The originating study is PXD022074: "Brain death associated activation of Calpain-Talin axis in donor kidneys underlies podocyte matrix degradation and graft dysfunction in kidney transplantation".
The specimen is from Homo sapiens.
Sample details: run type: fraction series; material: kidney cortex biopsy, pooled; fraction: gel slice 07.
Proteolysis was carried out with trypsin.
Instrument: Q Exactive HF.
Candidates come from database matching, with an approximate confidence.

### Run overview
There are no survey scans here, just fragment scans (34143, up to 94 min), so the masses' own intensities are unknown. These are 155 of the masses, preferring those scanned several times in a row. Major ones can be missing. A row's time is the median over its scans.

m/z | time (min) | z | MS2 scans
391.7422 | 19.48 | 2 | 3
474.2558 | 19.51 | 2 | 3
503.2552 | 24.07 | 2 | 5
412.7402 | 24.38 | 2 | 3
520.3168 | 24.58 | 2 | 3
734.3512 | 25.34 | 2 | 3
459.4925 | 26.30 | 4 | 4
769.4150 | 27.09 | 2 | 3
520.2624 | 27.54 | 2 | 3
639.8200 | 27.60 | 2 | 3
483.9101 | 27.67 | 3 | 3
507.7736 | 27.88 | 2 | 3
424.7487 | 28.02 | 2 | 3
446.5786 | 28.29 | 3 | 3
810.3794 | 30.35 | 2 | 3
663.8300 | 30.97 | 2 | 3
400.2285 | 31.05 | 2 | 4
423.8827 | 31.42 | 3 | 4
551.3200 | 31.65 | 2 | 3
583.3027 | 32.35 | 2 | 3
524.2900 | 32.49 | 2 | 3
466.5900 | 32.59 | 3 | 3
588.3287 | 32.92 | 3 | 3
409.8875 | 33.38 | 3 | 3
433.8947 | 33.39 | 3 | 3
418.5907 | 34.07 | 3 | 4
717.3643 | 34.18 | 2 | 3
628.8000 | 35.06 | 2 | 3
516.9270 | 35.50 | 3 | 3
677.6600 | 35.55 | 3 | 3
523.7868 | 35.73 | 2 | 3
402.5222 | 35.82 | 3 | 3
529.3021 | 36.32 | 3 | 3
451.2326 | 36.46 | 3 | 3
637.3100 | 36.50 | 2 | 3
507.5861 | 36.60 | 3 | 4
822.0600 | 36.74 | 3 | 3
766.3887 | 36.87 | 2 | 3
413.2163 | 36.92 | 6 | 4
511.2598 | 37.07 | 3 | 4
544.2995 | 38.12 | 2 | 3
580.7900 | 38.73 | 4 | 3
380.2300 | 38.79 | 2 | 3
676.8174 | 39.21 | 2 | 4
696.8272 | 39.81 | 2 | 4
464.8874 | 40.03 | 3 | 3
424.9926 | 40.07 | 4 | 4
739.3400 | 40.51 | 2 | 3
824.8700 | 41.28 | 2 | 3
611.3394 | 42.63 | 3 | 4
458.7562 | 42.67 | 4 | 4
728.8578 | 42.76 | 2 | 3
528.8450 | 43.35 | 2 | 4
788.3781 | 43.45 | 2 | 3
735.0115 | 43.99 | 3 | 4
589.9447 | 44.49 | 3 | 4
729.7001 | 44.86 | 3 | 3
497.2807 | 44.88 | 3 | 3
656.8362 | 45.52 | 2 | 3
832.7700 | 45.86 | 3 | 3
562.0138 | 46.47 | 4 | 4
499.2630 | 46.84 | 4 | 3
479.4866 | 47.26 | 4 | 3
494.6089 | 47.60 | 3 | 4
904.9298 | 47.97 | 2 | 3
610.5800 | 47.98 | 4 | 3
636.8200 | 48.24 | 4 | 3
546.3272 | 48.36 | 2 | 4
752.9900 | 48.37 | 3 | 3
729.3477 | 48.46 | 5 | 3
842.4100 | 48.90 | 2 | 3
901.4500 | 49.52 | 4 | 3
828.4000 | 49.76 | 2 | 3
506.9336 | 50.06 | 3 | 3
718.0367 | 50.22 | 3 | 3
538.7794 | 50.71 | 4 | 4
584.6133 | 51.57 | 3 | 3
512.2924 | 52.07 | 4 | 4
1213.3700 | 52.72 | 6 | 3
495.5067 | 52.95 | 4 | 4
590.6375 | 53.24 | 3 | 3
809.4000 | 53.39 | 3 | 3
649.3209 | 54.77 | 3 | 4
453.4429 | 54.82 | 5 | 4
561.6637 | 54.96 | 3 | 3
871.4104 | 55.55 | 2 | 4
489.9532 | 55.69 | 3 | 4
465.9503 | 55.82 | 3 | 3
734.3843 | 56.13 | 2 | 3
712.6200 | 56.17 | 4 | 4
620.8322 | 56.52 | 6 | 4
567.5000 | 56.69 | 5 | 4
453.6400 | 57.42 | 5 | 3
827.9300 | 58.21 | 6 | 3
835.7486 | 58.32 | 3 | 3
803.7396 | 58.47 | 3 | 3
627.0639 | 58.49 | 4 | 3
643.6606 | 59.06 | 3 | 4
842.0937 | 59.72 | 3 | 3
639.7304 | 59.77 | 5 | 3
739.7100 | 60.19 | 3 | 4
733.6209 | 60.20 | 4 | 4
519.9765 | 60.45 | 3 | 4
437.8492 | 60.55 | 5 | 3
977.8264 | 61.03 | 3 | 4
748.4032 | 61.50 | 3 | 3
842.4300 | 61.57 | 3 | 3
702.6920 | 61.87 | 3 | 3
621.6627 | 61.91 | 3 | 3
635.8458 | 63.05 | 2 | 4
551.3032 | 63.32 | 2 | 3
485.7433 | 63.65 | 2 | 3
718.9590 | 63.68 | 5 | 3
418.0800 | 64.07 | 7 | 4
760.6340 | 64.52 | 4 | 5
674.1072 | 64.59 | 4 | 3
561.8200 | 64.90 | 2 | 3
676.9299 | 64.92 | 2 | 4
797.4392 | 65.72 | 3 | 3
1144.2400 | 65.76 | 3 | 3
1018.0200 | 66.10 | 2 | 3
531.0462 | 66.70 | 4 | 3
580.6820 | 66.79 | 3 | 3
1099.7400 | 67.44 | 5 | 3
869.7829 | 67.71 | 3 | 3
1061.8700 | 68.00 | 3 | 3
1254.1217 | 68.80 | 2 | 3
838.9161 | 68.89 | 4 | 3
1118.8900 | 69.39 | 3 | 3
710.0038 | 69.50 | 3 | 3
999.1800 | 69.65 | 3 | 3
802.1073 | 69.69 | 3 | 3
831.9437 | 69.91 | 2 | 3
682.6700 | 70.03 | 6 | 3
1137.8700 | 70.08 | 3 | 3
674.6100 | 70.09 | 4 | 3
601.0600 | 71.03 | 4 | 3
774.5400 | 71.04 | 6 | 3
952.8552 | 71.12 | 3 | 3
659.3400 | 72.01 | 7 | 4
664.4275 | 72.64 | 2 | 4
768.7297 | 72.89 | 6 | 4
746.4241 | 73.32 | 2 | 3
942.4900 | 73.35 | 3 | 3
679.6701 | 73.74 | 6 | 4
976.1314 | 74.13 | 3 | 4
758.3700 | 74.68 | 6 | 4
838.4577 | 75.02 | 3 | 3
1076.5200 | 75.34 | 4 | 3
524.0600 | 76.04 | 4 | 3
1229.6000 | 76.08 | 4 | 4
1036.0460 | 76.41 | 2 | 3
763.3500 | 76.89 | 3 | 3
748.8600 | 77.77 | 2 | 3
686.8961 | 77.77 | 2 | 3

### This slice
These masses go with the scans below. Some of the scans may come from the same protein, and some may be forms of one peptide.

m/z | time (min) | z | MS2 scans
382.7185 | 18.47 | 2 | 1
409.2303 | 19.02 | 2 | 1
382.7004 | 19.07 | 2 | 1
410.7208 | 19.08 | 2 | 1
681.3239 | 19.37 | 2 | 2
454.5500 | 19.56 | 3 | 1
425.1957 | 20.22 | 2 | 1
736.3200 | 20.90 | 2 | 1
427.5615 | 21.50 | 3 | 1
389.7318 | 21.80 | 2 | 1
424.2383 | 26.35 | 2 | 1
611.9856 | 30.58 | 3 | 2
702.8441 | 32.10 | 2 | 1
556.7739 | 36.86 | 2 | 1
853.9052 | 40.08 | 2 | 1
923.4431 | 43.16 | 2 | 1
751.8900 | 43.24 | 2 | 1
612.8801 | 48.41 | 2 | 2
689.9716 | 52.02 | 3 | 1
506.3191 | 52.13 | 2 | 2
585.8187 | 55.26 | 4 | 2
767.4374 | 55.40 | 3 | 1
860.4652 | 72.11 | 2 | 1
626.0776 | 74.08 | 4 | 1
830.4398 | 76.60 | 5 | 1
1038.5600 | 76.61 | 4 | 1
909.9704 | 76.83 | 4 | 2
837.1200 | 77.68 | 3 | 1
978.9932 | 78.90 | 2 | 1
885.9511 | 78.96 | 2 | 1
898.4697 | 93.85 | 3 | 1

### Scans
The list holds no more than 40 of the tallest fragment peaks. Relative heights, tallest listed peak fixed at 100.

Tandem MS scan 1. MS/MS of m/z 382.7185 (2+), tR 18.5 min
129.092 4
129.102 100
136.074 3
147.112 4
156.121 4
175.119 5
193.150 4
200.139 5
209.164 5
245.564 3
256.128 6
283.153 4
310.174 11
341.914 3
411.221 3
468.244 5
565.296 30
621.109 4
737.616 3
Labelled peaks: 147.11 [y1], 310.17 [y2], 411.22 [y3], 468.24 [y4], 565.30 [y5], 283.15 [y5++], 200.14 [b2], 129.10 [y1-H2O], 256.13 [internal PGT], 136.07 [immonium Y]
Candidates, best first:
1. AKPGTYK | 99%
Source protein: BOS complex subunit NOMO2 (NOMO2, Q5JPE7) (or a close relative)

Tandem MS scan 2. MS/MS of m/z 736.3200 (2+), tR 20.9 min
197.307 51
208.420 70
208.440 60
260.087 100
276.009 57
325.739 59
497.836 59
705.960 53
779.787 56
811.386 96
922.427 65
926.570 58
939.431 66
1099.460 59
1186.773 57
Labelled peaks: 811.39 [y6], 939.43 [y7], 1099.46 [y8], 260.09 [b3], 922.43 [y7-NH3]
Candidates, best first:
1. DGSLC(cam)QQQNEHR | 90%
Source protein: Mitogen-activated protein kinase kinase kinase kinase 3 (MAP4K3, Q8IVH8)

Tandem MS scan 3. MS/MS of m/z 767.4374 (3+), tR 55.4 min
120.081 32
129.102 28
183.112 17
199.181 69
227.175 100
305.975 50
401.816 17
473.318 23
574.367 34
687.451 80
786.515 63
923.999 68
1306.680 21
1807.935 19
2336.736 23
Labelled peaks: 473.32 [y4], 574.37 [y5], 687.45 [y6], 786.52 [y7], 924.00 [y17++], 227.18 [b2], 129.10 [y1-H2O], 199.18 [a2], 120.08 [immonium F]
Candidates, best first:
1. ILLNPQDKDGSFSVVITGLRK | 90%
Source protein: Polymeric immunoglobulin receptor (PIGR, P01833)

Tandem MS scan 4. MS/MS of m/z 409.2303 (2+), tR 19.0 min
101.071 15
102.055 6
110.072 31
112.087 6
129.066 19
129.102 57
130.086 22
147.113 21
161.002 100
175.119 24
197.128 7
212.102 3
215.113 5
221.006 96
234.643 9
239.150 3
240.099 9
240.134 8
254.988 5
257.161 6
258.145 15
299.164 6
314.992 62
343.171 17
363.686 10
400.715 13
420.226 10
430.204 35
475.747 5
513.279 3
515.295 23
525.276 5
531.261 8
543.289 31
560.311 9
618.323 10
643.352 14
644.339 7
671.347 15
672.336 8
Labelled peaks: 147.11 [y1], 560.31 [y5], 258.15 [b2], 543.29 [b4], 671.35 [b6], 129.10 [y1-H2O], 130.09 [y1-NH3], 257.16 [y3-H2O], 672.34 [y6-NH3], 240.13 [b2-H2O], 525.28 [b4-H2O], 515.30 [a4], 643.35 [a6], 400.72 [precursor-NH3++], 102.06 [immonium E], 112.09 [immonium R-NH3]
Candidates, best first:
1. KEERAGK | 35%
2. RADSLQK | 30%
The fragments do not clearly separate these candidates.
Source protein: Isoform 6 of X-linked retinitis pigmentosa GTPase regulator (RPGR, Q92834-6), if the peptide is right

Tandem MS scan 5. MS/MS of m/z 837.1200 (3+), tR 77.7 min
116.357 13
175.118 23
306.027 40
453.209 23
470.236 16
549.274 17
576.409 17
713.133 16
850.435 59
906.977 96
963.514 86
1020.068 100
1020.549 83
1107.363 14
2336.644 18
Labelled peaks: 175.12 [y1], 850.44 [y15++], 906.98 [y16++], 963.51 [y17++], 1020.07 [y18++], 470.24 [b5], 453.21 [b5-NH3]
Candidates, best first:
1. LGNNALLLNSVMSAFRAEFIATR with an M+1 precursor | 60%
Source protein: VPS35 endosomal protein-sorting factor-like (VPS35L, Q7Z3J2), if the peptide is right

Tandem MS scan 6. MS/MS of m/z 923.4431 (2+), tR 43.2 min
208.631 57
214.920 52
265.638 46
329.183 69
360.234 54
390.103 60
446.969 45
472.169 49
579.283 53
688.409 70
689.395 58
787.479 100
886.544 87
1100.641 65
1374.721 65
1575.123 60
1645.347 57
Labelled peaks: 360.23 [y3], 688.41 [y6], 787.48 [y7], 886.54 [y8], 1100.64 [y10], 1374.72 [y12], 472.17 [b5], 329.18 [internal NTL]
Candidates, best first:
1. (pyro)-QSSGENC(cam)DVVVNTLGKR | 90%
Source protein: Polymeric immunoglobulin receptor (PIGR, P01833)

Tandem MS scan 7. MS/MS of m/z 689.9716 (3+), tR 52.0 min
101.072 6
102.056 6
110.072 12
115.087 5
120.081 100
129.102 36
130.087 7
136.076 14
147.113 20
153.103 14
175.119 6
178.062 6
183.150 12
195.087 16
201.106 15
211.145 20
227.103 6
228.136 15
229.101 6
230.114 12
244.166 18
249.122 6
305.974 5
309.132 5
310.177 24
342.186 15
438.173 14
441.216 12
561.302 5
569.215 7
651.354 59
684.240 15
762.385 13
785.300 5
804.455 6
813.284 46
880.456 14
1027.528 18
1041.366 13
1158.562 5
Labelled peaks: 147.11 [y1], 310.18 [y2], 441.22 [y3], 651.35 [y5], 880.46 [y7], 1027.53 [y8], 1158.56 [y9], 195.09 [b2], 309.13 [b3], 438.17 [b4], 569.22 [b5], 684.24 [b6], 813.28 [b7], 1041.37 [b9], 129.10 [y1-H2O], 130.09 [y1-NH3], 762.39 [y6-NH3], 183.15 [internal PL-CO], 201.11 [internal PM-CO], 211.15 [internal PL], 227.10 [internal EP], 229.10 [internal PM], 230.11 [internal TQ], 249.12 [internal FT], 342.19 [internal PLM], 101.07 [immonium Q], 102.06 [immonium E], 110.07 [immonium H], 120.08 [immonium F], 136.08 [immonium Y]
Candidates, best first:
1. GHNEMDEPMFTQPLMYK | 99%
Source protein: 2-oxoglutarate dehydrogenase complex component E1 (OGDH, Q02218) (or a close relative)

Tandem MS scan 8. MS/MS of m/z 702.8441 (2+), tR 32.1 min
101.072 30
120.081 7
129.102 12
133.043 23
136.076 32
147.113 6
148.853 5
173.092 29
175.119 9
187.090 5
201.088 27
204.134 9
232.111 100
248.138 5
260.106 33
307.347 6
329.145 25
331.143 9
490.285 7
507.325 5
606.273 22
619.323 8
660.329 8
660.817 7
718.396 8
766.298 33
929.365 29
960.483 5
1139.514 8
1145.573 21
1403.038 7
Labelled peaks: 147.11 [y1], 490.29 [y4], 619.32 [y5], 718.40 [y6], 960.48 [y8], 1145.57 [y10], 260.11 [b2], 331.14 [b3], 129.10 [y1-H2O], 133.04 [a1], 232.11 [a2], 101.07 [immonium Q]
Candidates, best first:
1. C(cam)VANNQVETLEK | 99%
Source protein: Leucine-rich PPR motif-containing protein, mitochondrial (LRPPRC, P42704)

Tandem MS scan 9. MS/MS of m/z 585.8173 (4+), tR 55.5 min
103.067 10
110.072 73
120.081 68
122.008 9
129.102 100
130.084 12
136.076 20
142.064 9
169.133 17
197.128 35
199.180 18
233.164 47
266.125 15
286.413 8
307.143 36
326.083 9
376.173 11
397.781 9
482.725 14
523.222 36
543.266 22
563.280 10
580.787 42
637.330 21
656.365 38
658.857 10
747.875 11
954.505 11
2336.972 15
Labelled peaks: 307.14 [y2], 543.27 [y4], 656.37 [y5], 954.51 [y8], 266.13 [b2], 523.22 [b4], 482.73 [b8++], 580.79 [b10++], 637.33 [b11++], 129.10 [y1-H2O], 130.08 [y1-NH3], 376.17 [b3-H2O], 169.13 [internal PV-CO], 197.13 [internal PV], 110.07 [immonium H]
Candidates, best first:
1. HQQEPTKDPVILNALLHVC(cam)K | 90%
Source protein: VPS35 endosomal protein-sorting factor-like (VPS35L, Q7Z3J2)

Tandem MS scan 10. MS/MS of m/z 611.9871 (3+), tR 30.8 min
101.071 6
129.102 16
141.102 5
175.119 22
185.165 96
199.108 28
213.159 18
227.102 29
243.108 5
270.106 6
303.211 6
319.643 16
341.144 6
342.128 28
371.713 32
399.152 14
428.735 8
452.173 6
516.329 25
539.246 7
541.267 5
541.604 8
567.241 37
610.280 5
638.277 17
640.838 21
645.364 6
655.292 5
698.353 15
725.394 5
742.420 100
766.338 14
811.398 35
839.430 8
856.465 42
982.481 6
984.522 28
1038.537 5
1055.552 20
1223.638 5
Labelled peaks: 175.12 [y1], 303.21 [y2], 516.33 [y4], 645.36 [y5], 742.42 [y6], 371.71 [y6++], 856.47 [y7], 428.74 [y7++], 984.52 [y8], 1055.55 [y9], 1223.64 [y11], 640.84 [y12++], 698.35 [y13++], 811.40 [y15++], 541.27 [y15+++], 213.16 [b2], 725.39 [y6-NH3], 839.43 [y7-NH3], 1038.54 [y9-NH3], 185.17 [a2], 199.11 [internal PE-CO], 227.10 [internal PE], 243.11 [internal QN], 270.11 [internal DGP], 341.14 [internal NPE], 342.13 [internal PED], 399.15 [internal PEDG], 567.24 [internal PEDGPA], 101.07 [immonium Q], 541.60 [y15+++ isotope]
Candidates, best first:
1. VIPEDGPAAQNPENVKR | 99%
Source protein: 2-oxoglutarate dehydrogenase complex component E1 (OGDH, Q02218)

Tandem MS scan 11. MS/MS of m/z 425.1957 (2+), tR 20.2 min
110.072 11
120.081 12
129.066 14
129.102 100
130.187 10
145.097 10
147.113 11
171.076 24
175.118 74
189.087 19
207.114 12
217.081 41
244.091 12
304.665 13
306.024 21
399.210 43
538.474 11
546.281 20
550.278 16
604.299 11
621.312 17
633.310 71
Labelled peaks: 175.12 [y1], 399.21 [y3], 546.28 [y4], 633.31 [y5], 217.08 [b2], 189.09 [a2], 110.07 [immonium H], 120.08 [immonium F]
Candidates, best first:
1. TDSFSHR | 95%
Source protein: Mucin-15 (MUC15, Q8N387)

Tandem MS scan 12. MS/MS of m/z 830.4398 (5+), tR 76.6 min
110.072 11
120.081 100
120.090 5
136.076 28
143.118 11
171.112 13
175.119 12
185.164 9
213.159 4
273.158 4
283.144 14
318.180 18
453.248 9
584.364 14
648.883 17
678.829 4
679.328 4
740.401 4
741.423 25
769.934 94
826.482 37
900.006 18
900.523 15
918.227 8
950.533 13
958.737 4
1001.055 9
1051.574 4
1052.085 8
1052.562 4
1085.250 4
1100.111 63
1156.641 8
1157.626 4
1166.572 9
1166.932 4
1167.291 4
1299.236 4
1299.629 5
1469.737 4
Labelled peaks: 175.12 [y1], 584.36 [y10++], 648.88 [y11++], 741.42 [y13++], 769.93 [y14++], 826.48 [y15++], 900.01 [y16++], 950.53 [y17++], 1001.06 [y18++], 1051.57 [y19++], 1100.11 [y20++], 1156.64 [y21++], 1085.25 [y29+++], 171.11 [b2], 318.18 [b3], 1166.57 [b21-H2O++], 143.12 [a2], 110.07 [immonium H], 120.08 [immonium F], 136.08 [immonium Y], 1052.09 [y19++ isotope]
Candidates, best first:
1. LGFYGLDESDLDKVFHLPTTTFIGGQESALPLREIIR | 90%
Source protein: 2-oxoglutarate dehydrogenase complex component E1 (OGDH, Q02218)

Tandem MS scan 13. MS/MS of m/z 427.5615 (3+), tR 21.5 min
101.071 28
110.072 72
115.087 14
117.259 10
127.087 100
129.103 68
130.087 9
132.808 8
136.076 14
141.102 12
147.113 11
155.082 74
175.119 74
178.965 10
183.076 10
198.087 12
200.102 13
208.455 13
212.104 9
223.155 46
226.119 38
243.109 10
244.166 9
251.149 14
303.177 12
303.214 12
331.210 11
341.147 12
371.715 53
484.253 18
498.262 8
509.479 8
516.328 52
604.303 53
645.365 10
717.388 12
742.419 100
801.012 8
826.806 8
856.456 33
Relative to scan 10, this peptide measures about 553.28 Da lighter. Recurring here: scan 10's y1, y2, y4, y5, y6, y6++ and y7.
Labelled peaks: 175.12 [y1], 303.21 [y2], 516.33 [y4], 645.37 [y5], 742.42 [y6], 371.72 [y6++], 856.46 [y7], 155.08 [b2], 226.12 [b3], 484.25 [y8-NH3++], 127.09 [a2], 200.10 [internal AQ], 212.10 [internal NP], 243.11 [internal QN], 341.15 [internal NPE], 101.07 [immonium Q]
Candidates, best first:
1. GPAAQNPENVKR | 99%
Source protein: 2-oxoglutarate dehydrogenase complex component E1 (OGDH, Q02218)

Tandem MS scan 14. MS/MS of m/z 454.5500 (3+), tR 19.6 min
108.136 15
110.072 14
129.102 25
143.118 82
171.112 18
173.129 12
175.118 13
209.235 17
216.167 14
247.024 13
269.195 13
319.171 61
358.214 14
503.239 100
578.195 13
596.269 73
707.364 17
Labelled peaks: 175.12 [y1], 319.17 [y3], 503.24 [y9++], 596.27 [y11++], 171.11 [b2], 143.12 [a2]
Candidates, best first:
1. AVADTRDQADGSR | 90%
Source protein: Polymeric immunoglobulin receptor (PIGR, P01833)

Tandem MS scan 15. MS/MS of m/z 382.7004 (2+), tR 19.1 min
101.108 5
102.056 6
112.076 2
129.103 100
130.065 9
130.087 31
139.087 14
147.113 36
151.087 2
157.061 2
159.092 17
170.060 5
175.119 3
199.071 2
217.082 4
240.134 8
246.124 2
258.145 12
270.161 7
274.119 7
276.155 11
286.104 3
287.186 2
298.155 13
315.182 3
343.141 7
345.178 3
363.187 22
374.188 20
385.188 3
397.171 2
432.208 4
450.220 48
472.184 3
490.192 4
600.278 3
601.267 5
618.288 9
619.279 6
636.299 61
Labelled peaks: 147.11 [y1], 276.16 [y2], 363.19 [y3], 450.22 [y4], 315.18 [b3], 618.29 [b6], 129.10 [y1-H2O], 130.09 [y1-NH3], 258.15 [y2-H2O], 345.18 [y3-H2O], 432.21 [y4-H2O], 298.16 [b3-NH3], 385.19 [b4-NH3], 600.28 [b6-H2O], 287.19 [a3], 374.19 [precursor-NH3++], 199.07 [internal SE-H2O], 217.08 [internal SE], 101.11 [immonium K], 102.06 [immonium E]
Candidates, best first:
1. ASRSSEK | 95%
Source protein: Sphingosine 1-phosphate receptor 1 (S1PR1, P21453)

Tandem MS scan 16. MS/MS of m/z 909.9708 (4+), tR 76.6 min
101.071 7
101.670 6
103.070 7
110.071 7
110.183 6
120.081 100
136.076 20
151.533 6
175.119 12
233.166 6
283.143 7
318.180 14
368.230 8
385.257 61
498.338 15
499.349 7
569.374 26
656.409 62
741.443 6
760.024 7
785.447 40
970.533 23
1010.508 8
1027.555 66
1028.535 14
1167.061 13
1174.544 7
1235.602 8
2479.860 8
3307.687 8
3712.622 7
Labelled peaks: 175.12 [y1], 385.26 [y3], 498.34 [y4], 569.37 [y5], 656.41 [y6], 785.45 [y7], 970.53 [y9], 1027.56 [y10], 318.18 [b3], 368.23 [y3-NH3], 1010.51 [y10-NH3], 1167.06 [b21-NH3++], 101.07 [immonium Q], 110.07 [immonium H], 120.08 [immonium F], 136.08 [immonium Y]
Candidates, best first:
1. LGFYGLDESDLDKVFHLPTTTFIGGQESALPLR | 90%
Source protein: 2-oxoglutarate dehydrogenase complex component E1 (OGDH, Q02218)

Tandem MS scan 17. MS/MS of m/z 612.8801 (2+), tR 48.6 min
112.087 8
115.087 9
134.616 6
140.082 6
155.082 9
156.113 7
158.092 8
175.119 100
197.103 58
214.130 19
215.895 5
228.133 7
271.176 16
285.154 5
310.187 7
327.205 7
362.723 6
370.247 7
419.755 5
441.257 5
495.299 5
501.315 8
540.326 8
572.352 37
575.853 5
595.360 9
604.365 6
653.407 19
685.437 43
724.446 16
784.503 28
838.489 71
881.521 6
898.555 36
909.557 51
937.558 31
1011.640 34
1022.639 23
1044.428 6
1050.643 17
Labelled peaks: 175.12 [y1], 501.32 [y4], 572.35 [y5], 685.44 [y6], 784.50 [y7], 898.56 [y8], 1011.64 [y9], 214.13 [b2], 441.26 [b4], 540.33 [b5], 653.41 [b6], 327.21 [b6++], 724.45 [b7], 362.72 [b7++], 838.49 [b8], 937.56 [b9], 1050.64 [b10], 158.09 [y1-NH3], 271.18 [y2-NH3], 370.25 [y3-NH3], 881.52 [y8-NH3], 575.85 [y10-NH3++], 197.10 [b2-NH3], 310.19 [b3-NH3], 604.37 [precursor-NH3++], 228.13 [internal LN], 285.15 [internal ANV], 112.09 [immonium R-NH3]
Candidates, best first:
1. GRLNVLANVIR | 99%
Source protein: 2-oxoglutarate dehydrogenase complex component E1 (OGDH, Q02218) (or a close relative)

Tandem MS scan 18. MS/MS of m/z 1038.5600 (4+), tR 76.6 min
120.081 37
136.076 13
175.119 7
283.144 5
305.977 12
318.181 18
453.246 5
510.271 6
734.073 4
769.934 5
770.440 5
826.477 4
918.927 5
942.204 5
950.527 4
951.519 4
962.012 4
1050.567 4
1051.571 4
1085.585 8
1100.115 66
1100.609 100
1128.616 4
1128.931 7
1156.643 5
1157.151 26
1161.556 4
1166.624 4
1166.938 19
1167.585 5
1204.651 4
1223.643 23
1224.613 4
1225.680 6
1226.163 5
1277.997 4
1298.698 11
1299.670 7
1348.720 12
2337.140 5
Labelled peaks: 175.12 [y1], 769.93 [y14++], 826.48 [y15++], 950.53 [y17++], 1051.57 [y19++], 1100.12 [y20++], 1156.64 [y21++], 1298.70 [y23++], 1166.62 [y31+++], 318.18 [b3], 918.93 [b16++], 120.08 [immonium F], 136.08 [immonium Y], 770.44 [y14++ isotope], 1100.61 [y20++ isotope], 1157.15 [y21++ isotope]
Candidates, best first:
1. LGFYGLDESDLDKVFHLPTTTFIGGQESALPLREIIR with an M+3 precursor | 90%
Source protein: 2-oxoglutarate dehydrogenase complex component E1 (OGDH, Q02218)

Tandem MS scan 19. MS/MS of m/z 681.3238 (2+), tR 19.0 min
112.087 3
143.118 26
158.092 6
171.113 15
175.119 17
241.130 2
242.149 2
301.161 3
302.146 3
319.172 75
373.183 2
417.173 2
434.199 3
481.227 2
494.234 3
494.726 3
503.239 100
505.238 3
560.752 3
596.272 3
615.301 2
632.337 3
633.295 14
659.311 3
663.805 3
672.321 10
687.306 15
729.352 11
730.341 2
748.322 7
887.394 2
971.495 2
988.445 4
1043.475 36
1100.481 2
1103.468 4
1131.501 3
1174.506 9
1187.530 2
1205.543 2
Same neutral mass as scan 14, at another charge. Recurring here: scan 14's b2, y1, y3, y9++ and y11++.
Labelled peaks: 175.12 [y1], 319.17 [y3], 434.20 [y4], 505.24 [y5], 633.30 [y6], 748.32 [y7], 503.24 [y9++], 560.75 [y10++], 596.27 [y11++], 171.11 [b2], 242.15 [b3], 729.35 [b7], 1043.48 [b10], 1187.53 [b12], 158.09 [y1-NH3], 301.16 [y3-H2O], 302.15 [y3-NH3], 417.17 [y4-NH3], 887.39 [y8-NH3], 988.45 [y9-NH3], 494.23 [y9-H2O++], 494.73 [y9-NH3++], 1103.47 [y10-NH3], 1174.51 [y11-NH3], 143.12 [a2], 672.32 [precursor-H2O++], 373.18 [internal DTR], 112.09 [immonium R-NH3]
Candidates, best first:
1. AVADTRDQADGSR | 99%
Source protein: Polymeric immunoglobulin receptor (PIGR, P01833)

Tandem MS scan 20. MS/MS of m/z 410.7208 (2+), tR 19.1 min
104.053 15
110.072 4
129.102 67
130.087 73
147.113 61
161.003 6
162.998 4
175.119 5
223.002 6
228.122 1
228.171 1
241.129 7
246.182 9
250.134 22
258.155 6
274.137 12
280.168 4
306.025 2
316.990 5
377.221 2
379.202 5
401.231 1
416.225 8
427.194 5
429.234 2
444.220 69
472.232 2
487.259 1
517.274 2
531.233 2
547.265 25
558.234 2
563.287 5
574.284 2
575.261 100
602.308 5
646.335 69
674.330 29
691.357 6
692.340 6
Labelled peaks: 147.11 [y1], 246.18 [y2], 377.22 [y3], 563.29 [y5], 258.16 [b2], 444.22 [b4], 575.26 [b5], 674.33 [b6], 129.10 [y1-H2O], 130.09 [y1-NH3], 228.17 [y2-H2O], 241.13 [b2-NH3], 427.19 [b4-NH3], 558.23 [b5-NH3], 416.23 [a4], 547.27 [a5], 646.34 [a6], 104.05 [immonium M]
Candidates, best first:
1. TRGEMVK | 98%
Source protein: 2-oxoglutarate dehydrogenase complex component E1 (OGDH, Q02218)

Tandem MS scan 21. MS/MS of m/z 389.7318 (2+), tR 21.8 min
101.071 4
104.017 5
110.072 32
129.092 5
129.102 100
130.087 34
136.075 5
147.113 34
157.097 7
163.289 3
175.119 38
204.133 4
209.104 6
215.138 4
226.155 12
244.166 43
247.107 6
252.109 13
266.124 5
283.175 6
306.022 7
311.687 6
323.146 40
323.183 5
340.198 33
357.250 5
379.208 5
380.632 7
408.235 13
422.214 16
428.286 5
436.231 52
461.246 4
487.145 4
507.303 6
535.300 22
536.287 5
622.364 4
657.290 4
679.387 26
Labelled peaks: 147.11 [y1], 244.17 [y2], 357.25 [y3], 428.29 [y4], 283.18 [y5++], 622.36 [y6], 311.69 [y6++], 679.39 [y7], 340.20 [y7++], 157.10 [b2], 422.21 [b5], 535.30 [b6], 130.09 [y1-NH3], 226.16 [y2-H2O], 129.10 [a2], 507.30 [a6], 209.10 [internal HA], 252.11 [internal GGH], 266.12 [internal GHA], 323.15 [internal GGHA], 379.21 [internal GHAL], 110.07 [immonium H]
Candidates, best first:
1. VGGHALPK | 99%
Source protein: Conserved oligomeric Golgi complex subunit 1 (COG1, Q8WTW3)

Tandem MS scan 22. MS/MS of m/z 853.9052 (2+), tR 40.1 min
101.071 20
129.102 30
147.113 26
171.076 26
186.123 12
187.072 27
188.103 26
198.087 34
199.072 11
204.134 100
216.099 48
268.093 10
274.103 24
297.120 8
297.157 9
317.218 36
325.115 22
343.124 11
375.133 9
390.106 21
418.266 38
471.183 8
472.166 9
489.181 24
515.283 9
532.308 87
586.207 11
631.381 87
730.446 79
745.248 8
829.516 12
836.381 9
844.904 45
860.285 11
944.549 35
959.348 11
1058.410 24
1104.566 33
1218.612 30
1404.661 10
Labelled peaks: 147.11 [y1], 204.13 [y2], 317.22 [y3], 418.27 [y4], 532.31 [y5], 631.38 [y6], 730.45 [y7], 829.52 [y8], 944.55 [y9], 1104.57 [y10], 1218.61 [y11], 1404.66 [y13], 216.10 [b2], 129.10 [y1-H2O], 186.12 [y2-H2O], 515.28 [y5-NH3], 198.09 [b2-H2O], 199.07 [b2-NH3], 343.12 [b4-NH3], 471.18 [b5-H2O], 472.17 [b5-NH3], 586.21 [b6-NH3], 745.25 [b7-H2O], 860.29 [b8-H2O], 959.35 [b9-H2O], 1058.41 [b10-H2O], 101.07 [a1], 188.10 [a2], 844.90 [precursor-H2O++], 187.07 [internal GE], 274.10 [internal SGE], 375.13 [internal C(cam)DV], 390.11 [internal NC(cam)D]
Candidates, best first:
1. QSSGENC(cam)DVVVNTLGK | 99%
Source protein: Polymeric immunoglobulin receptor (PIGR, P01833)

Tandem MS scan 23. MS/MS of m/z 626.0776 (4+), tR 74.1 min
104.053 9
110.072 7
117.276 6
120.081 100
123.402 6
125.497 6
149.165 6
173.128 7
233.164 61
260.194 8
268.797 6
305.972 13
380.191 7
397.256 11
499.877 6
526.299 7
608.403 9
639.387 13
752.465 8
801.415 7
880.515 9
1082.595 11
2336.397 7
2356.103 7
Labelled peaks: 260.19 [y2], 397.26 [y3], 526.30 [y4], 639.39 [y5], 752.47 [y6], 880.52 [y7], 1082.60 [y9], 233.16 [a2], 380.19 [internal LEH], 104.05 [immonium M], 110.07 [immonium H], 120.08 [immonium F]
Candidates, best first:
1. FLAENNKLC(cam)ETVMAQILEHLK | 90%
Source protein: VPS35 endosomal protein-sorting factor-like (VPS35L, Q7Z3J2)

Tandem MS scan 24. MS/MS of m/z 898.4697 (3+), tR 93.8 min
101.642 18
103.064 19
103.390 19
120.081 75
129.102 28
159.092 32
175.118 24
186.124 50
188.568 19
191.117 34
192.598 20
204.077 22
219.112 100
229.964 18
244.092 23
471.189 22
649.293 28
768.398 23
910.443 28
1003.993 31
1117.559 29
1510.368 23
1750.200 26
Labelled peaks: no ion series assigned
Candidates, best first: unknown

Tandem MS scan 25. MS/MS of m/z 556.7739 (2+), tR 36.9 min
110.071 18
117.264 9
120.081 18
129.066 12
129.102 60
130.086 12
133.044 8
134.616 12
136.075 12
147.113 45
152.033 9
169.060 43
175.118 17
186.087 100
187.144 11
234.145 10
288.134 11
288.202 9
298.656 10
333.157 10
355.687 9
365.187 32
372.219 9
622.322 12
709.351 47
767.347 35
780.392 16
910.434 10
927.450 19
Labelled peaks: 147.11 [y1], 365.19 [y3], 622.32 [y6], 709.35 [y7], 780.39 [y8], 927.45 [y9], 186.09 [b2], 333.16 [b3], 129.10 [y1-H2O], 130.09 [y1-NH3], 910.43 [y9-NH3], 169.06 [b2-NH3], 120.08 [immonium F]
Candidates, best first:
1. GQFASSGLSMK | 99%
Source protein: Conserved oligomeric Golgi complex subunit 1 (COG1, Q8WTW3)

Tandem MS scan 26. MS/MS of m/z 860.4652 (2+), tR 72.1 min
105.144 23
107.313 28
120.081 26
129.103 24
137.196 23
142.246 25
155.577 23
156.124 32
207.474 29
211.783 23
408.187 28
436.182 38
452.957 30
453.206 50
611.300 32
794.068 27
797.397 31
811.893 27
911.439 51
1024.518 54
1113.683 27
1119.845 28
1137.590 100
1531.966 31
Labelled peaks: 611.30 [y5], 797.40 [y7], 911.44 [y8], 1024.52 [y9], 1137.59 [y10], 453.21 [b5-NH3], 120.08 [immonium F]
Candidates, best first:
1. LGNNALLLNSVMSAFR | 90%
Source protein: VPS35 endosomal protein-sorting factor-like (VPS35L, Q7Z3J2)

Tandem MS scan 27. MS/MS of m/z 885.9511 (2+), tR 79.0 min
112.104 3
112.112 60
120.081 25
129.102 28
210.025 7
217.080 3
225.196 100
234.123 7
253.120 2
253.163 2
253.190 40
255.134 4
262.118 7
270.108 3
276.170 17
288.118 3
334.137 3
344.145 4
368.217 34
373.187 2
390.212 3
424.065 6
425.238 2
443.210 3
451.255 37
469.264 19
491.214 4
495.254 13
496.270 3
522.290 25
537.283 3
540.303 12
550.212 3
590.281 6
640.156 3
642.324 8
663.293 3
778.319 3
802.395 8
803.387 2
Labelled peaks: 253.12 [y2], 495.25 [y4], 642.32 [y5], 253.19 [b2], 368.22 [b3], 469.26 [b4], 540.30 [b5], 802.40 [b7], 451.26 [b4-H2O], 522.29 [b5-H2O], 112.11 [a1], 225.20 [a2], 217.08 [internal DT], 234.12 [internal NF-CO], 262.12 [internal NF], 270.11 [internal DTA-H2O], 276.17 [internal FK], 288.12 [internal DTA], 334.14 [internal AFD], 344.15 [internal DLD], 390.21 [internal FKN], 443.21 [internal DLDV], 491.21 [internal FDLD], 537.28 [internal FKNF], 120.08 [immonium F]
Candidates, best first:
1. (+26)-LLDTAFDLDVFKNFS | 90%
Source protein: 2-oxoglutarate dehydrogenase complex component E1 (OGDH, Q02218)

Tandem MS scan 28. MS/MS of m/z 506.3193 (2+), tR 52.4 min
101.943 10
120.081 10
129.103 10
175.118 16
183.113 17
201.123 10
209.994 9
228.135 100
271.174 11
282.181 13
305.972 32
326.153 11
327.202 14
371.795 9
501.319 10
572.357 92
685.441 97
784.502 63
Against scan 17, this peptide measures about 213.12 Da lighter. Shared peaks include scan 17's y1, y4, y5, y6 and y7. Shifted by that mass: scan 17's b4 to 228.14 (b2 here), b5 to 327.20 (b3 here).
Labelled peaks: 175.12 [y1], 501.32 [y4], 572.36 [y5], 685.44 [y6], 784.50 [y7], 228.14 [b2], 327.20 [b3], 271.17 [y2-NH3]
Candidates, best first:
1. LNVLANVIR | 99%
Source protein: 2-oxoglutarate dehydrogenase complex component E1 (OGDH, Q02218) (or a close relative)

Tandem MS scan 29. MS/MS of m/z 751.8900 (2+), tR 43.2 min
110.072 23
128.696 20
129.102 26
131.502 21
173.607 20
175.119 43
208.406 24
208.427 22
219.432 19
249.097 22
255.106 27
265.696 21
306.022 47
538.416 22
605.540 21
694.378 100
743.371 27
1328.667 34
Labelled peaks: no ion series assigned
Candidates, best first: unidentified

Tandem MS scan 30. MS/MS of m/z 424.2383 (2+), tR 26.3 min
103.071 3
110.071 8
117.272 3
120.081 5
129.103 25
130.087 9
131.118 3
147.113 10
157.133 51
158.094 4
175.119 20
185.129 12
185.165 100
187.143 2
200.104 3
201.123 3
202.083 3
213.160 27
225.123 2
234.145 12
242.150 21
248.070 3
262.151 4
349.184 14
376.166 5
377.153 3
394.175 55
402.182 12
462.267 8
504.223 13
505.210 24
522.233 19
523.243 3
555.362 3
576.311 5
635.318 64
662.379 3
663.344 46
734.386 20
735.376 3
Labelled peaks: 147.11 [y1], 234.15 [y2], 394.18 [y3], 522.23 [y4], 635.32 [y5], 734.39 [y6], 213.16 [b2], 129.10 [y1-H2O], 130.09 [y1-NH3], 376.17 [y3-H2O], 504.22 [y4-H2O], 505.21 [y4-NH3], 185.17 [a2], 242.15 [internal IQ], 248.07 [internal C(cam)S], 402.18 [internal IQC(cam)]
Candidates, best first:
1. IVIQC(cam)SK | 99%
Source protein: VPS35 endosomal protein-sorting factor-like (VPS35L, Q7Z3J2)

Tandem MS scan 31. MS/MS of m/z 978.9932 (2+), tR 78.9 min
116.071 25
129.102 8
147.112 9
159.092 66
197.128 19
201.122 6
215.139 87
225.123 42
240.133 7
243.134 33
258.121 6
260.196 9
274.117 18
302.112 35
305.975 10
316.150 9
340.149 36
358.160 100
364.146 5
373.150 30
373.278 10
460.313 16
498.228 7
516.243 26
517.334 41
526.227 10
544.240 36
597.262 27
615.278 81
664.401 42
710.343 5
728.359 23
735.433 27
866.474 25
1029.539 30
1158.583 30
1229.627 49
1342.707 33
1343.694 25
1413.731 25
Labelled peaks: 147.11 [y1], 260.20 [y2], 373.28 [y3], 460.31 [y4], 517.33 [y5], 664.40 [y6], 735.43 [y7], 866.47 [y8], 1029.54 [y9], 1158.58 [y10], 1229.63 [y11], 1342.71 [y12], 1413.73 [y13], 243.13 [b2], 358.16 [b3], 544.24 [b4], 615.28 [b5], 728.36 [b6], 129.10 [y1-H2O], 225.12 [b2-H2O], 340.15 [b3-H2O], 526.23 [b4-H2O], 597.26 [b5-H2O], 710.34 [b6-H2O], 116.07 [a1], 215.14 [a2], 516.24 [a4], 201.12 [internal SL], 258.12 [internal WA], 274.12 [internal DW-CO], 302.11 [internal DW], 373.15 [internal DWA], 159.09 [immonium W]
Candidates, best first:
1. (ac)-TVDWALAEYMAFGSLLK | 85%
Source protein: 2-oxoglutarate dehydrogenase complex component E1 (OGDH, Q02218) (or a close relative)

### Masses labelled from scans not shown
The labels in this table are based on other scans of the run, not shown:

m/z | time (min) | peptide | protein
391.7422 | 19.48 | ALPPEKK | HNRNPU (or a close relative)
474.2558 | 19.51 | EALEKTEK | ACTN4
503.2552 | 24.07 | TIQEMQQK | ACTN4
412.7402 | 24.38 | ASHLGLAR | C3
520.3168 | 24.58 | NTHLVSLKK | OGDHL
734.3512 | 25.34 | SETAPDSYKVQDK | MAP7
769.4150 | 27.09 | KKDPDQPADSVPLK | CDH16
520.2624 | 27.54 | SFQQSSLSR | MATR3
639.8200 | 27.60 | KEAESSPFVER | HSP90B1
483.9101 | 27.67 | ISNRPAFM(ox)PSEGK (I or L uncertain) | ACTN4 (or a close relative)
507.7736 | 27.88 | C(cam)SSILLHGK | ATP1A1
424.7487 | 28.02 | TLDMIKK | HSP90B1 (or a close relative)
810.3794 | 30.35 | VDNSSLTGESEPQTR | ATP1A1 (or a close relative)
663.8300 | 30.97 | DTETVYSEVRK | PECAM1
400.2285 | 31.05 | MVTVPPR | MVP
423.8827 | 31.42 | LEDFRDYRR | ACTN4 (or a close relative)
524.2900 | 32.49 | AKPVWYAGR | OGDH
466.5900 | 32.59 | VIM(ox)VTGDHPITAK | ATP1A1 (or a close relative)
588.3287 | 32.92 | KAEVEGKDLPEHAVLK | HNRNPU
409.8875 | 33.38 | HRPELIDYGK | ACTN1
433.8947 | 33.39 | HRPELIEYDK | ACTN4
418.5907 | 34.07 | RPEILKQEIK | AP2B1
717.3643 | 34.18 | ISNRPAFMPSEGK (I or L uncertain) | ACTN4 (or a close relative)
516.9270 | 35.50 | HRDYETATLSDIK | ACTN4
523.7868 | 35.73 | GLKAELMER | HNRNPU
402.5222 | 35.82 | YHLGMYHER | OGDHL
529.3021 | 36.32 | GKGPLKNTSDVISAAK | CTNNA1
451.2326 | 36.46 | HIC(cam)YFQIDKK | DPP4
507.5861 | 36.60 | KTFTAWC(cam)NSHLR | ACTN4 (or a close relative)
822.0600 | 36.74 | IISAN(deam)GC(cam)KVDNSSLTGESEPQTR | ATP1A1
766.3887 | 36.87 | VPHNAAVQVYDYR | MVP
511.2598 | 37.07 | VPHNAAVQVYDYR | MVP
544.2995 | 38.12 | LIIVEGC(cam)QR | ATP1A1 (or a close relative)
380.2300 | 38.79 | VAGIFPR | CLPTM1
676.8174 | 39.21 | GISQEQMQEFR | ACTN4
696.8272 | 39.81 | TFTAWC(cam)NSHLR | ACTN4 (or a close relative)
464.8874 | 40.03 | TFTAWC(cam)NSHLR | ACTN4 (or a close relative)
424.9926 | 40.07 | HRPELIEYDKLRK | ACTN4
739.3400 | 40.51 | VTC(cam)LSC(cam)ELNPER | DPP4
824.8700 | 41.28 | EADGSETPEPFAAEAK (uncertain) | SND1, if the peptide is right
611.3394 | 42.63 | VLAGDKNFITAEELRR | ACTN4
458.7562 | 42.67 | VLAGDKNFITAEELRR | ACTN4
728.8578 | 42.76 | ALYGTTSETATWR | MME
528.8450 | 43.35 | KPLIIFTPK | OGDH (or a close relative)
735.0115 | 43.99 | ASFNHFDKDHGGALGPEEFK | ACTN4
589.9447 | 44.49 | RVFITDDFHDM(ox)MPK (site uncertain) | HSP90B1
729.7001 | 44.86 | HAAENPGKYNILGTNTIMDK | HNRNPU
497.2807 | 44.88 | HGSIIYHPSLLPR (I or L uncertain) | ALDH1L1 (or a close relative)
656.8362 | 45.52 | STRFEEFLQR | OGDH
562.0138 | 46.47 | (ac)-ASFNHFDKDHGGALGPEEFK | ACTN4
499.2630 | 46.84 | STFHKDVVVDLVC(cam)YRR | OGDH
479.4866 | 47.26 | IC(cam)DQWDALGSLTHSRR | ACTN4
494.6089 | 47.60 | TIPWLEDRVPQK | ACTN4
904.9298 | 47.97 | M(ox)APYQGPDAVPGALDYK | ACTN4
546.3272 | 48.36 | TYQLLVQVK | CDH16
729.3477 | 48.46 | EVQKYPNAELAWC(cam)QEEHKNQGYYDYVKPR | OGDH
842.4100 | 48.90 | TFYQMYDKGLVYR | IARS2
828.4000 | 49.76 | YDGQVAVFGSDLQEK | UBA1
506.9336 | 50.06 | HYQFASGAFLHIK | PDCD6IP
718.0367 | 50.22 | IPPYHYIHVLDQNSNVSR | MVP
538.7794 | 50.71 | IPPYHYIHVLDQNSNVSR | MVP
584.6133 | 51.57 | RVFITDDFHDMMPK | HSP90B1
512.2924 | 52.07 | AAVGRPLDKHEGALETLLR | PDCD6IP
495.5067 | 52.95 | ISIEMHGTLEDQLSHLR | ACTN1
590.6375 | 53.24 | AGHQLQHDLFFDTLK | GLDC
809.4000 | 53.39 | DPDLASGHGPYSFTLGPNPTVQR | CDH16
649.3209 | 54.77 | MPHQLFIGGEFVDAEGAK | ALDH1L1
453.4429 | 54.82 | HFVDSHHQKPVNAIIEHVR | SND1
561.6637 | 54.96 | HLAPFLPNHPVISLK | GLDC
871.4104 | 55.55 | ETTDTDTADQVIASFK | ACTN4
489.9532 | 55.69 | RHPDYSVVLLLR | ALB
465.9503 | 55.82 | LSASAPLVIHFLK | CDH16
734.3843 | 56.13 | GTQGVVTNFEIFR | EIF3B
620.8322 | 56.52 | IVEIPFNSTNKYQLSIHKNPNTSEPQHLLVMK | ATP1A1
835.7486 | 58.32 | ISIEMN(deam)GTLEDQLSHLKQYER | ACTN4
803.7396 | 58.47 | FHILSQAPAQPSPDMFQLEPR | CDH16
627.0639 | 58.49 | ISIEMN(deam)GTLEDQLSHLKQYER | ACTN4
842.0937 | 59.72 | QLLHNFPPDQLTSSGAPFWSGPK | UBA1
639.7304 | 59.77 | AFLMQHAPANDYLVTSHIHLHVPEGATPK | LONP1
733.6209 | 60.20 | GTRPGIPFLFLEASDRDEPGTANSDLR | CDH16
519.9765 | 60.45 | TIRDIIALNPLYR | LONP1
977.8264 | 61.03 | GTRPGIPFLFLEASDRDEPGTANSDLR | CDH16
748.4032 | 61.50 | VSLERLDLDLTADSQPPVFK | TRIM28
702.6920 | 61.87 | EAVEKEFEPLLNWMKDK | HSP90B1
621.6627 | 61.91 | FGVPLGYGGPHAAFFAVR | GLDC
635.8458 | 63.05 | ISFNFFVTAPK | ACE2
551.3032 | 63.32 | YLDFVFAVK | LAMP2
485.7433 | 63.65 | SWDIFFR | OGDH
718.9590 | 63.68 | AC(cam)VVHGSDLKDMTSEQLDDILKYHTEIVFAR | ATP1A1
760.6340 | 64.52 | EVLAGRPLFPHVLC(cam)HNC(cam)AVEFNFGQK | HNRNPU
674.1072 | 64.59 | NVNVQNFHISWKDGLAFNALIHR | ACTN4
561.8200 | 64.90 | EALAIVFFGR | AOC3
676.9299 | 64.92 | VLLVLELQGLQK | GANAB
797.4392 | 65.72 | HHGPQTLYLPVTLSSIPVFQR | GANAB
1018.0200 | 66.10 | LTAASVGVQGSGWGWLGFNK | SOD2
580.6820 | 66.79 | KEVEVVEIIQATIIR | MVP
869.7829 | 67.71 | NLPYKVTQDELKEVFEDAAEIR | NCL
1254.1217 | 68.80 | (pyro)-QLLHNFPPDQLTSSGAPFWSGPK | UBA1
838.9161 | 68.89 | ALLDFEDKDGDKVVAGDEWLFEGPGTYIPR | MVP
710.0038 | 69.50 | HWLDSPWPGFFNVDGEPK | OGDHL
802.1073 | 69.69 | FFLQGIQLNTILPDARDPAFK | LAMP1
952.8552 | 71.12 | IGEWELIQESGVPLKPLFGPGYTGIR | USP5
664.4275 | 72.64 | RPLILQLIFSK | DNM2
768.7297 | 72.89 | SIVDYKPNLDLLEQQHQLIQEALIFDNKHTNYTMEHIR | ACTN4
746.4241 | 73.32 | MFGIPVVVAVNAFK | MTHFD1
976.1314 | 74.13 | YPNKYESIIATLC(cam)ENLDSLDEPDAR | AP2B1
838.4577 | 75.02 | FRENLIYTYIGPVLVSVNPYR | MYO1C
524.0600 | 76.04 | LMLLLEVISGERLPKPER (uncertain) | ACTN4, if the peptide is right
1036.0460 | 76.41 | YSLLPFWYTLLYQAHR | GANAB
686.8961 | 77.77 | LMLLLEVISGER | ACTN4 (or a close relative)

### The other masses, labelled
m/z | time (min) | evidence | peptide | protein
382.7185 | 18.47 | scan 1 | AKPGTYK | NOMO2 (or a close relative)
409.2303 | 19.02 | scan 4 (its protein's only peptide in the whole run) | KEERAGK (only a guess) | RPGR, if the peptide is right (rests on one peptide)
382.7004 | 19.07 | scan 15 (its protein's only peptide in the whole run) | ASRSSEK | S1PR1 (rests on one peptide)
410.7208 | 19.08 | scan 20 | TRGEMVK | OGDH
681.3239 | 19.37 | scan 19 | AVADTRDQADGSR | PIGR
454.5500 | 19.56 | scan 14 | AVADTRDQADGSR | PIGR
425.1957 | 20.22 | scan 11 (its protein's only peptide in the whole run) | TDSFSHR | MUC15 (rests on one peptide)
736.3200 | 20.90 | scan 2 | DGSLC(cam)QQQNEHR | MAP4K3
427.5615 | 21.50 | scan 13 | GPAAQNPENVKR | OGDH
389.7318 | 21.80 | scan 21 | VGGHALPK | COG1
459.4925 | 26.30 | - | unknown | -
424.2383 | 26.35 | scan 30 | IVIQC(cam)SK | VPS35L
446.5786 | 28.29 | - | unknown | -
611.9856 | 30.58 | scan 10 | VIPEDGPAAQNPENVKR | OGDH
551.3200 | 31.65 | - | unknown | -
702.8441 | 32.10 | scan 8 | C(cam)VANNQVETLEK | LRPPRC
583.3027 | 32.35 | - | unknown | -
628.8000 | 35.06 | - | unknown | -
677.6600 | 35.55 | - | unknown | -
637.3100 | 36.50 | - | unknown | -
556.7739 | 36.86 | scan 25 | GQFASSGLSMK | COG1
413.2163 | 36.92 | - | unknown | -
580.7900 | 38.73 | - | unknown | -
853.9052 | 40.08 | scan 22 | QSSGENC(cam)DVVVNTLGK | PIGR
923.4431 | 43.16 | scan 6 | (pyro)-QSSGENC(cam)DVVVNTLGKR | PIGR
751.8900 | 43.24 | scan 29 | unknown | -
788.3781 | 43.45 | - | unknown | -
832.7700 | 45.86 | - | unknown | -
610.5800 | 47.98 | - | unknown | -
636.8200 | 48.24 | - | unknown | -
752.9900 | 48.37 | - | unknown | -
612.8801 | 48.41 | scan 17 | GRLNVLANVIR | OGDH (or a close relative)
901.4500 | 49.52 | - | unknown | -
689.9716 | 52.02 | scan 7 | GHNEMDEPMFTQPLMYK | OGDH (or a close relative)
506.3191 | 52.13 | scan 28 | LNVLANVIR | OGDH (or a close relative)
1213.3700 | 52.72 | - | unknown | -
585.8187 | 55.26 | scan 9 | HQQEPTKDPVILNALLHVC(cam)K | VPS35L
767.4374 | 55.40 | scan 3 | ILLNPQDKDGSFSVVITGLRK | PIGR
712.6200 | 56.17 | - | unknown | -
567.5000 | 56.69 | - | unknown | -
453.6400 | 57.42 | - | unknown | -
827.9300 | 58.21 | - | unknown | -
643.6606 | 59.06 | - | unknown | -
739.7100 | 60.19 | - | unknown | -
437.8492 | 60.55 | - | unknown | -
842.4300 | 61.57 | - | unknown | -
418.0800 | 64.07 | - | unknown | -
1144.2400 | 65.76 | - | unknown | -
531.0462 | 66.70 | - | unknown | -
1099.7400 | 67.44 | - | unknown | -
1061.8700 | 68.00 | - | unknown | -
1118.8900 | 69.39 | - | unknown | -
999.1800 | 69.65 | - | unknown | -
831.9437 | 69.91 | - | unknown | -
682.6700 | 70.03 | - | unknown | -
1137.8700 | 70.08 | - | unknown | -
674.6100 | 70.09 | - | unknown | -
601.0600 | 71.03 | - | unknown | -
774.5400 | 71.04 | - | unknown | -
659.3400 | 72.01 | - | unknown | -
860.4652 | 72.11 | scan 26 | LGNNALLLNSVMSAFR | VPS35L
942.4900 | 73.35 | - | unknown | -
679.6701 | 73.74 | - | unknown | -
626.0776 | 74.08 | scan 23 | FLAENNKLC(cam)ETVMAQILEHLK | VPS35L
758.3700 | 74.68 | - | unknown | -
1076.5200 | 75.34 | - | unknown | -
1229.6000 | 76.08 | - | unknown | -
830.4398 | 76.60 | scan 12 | LGFYGLDESDLDKVFHLPTTTFIGGQESALPLREIIR | OGDH
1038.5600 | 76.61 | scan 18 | LGFYGLDESDLDKVFHLPTTTFIGGQESALPLREIIR with an M+3 precursor | OGDH
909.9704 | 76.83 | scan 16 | LGFYGLDESDLDKVFHLPTTTFIGGQESALPLR | OGDH
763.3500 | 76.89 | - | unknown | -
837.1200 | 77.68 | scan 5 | LGNNALLLNSVMSAFRAEFIATR with an M+1 precursor (uncertain) | VPS35L, if the peptide is right
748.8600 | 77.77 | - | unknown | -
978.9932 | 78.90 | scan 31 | (ac)-TVDWALAEYMAFGSLLK | OGDH (or a close relative)
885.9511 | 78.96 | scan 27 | (+26)-LLDTAFDLDVFKNFS | OGDH
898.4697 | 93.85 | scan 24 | unknown | -

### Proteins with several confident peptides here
- Scans 3, 6, 14, 19 and 22: 4 peptides of Polymeric immunoglobulin receptor (PIGR, P01833). These scans cover residues 273-289, 297-317 and 610-622 of its 764 residues.
- Scans 7, 10, 12, 13, 16, 17, 18, 20, 27, 28 and 31: 10 peptides of 2-oxoglutarate dehydrogenase complex component E1 (OGDH, Q02218). These scans cover residues 172-208, 313-323, 512-528, 641-647, 650-666, 884-900 and 1009-1023 of its 1023 residues. 4 of the peptides could also come from a close relative.
- Scans 9, 23, 26 and 30: 4 peptides of VPS35 endosomal protein-sorting factor-like (VPS35L, Q7Z3J2). These scans cover residues 210-216, 421-436, 596-615 and 856-876 of its 963 residues. Scan 5 may belong here too.
- Scans 21 and 25: 2 peptides of Conserved oligomeric Golgi complex subunit 1 (COG1, Q8WTW3). These scans cover residues 496-506 and 759-766 of its 980 residues.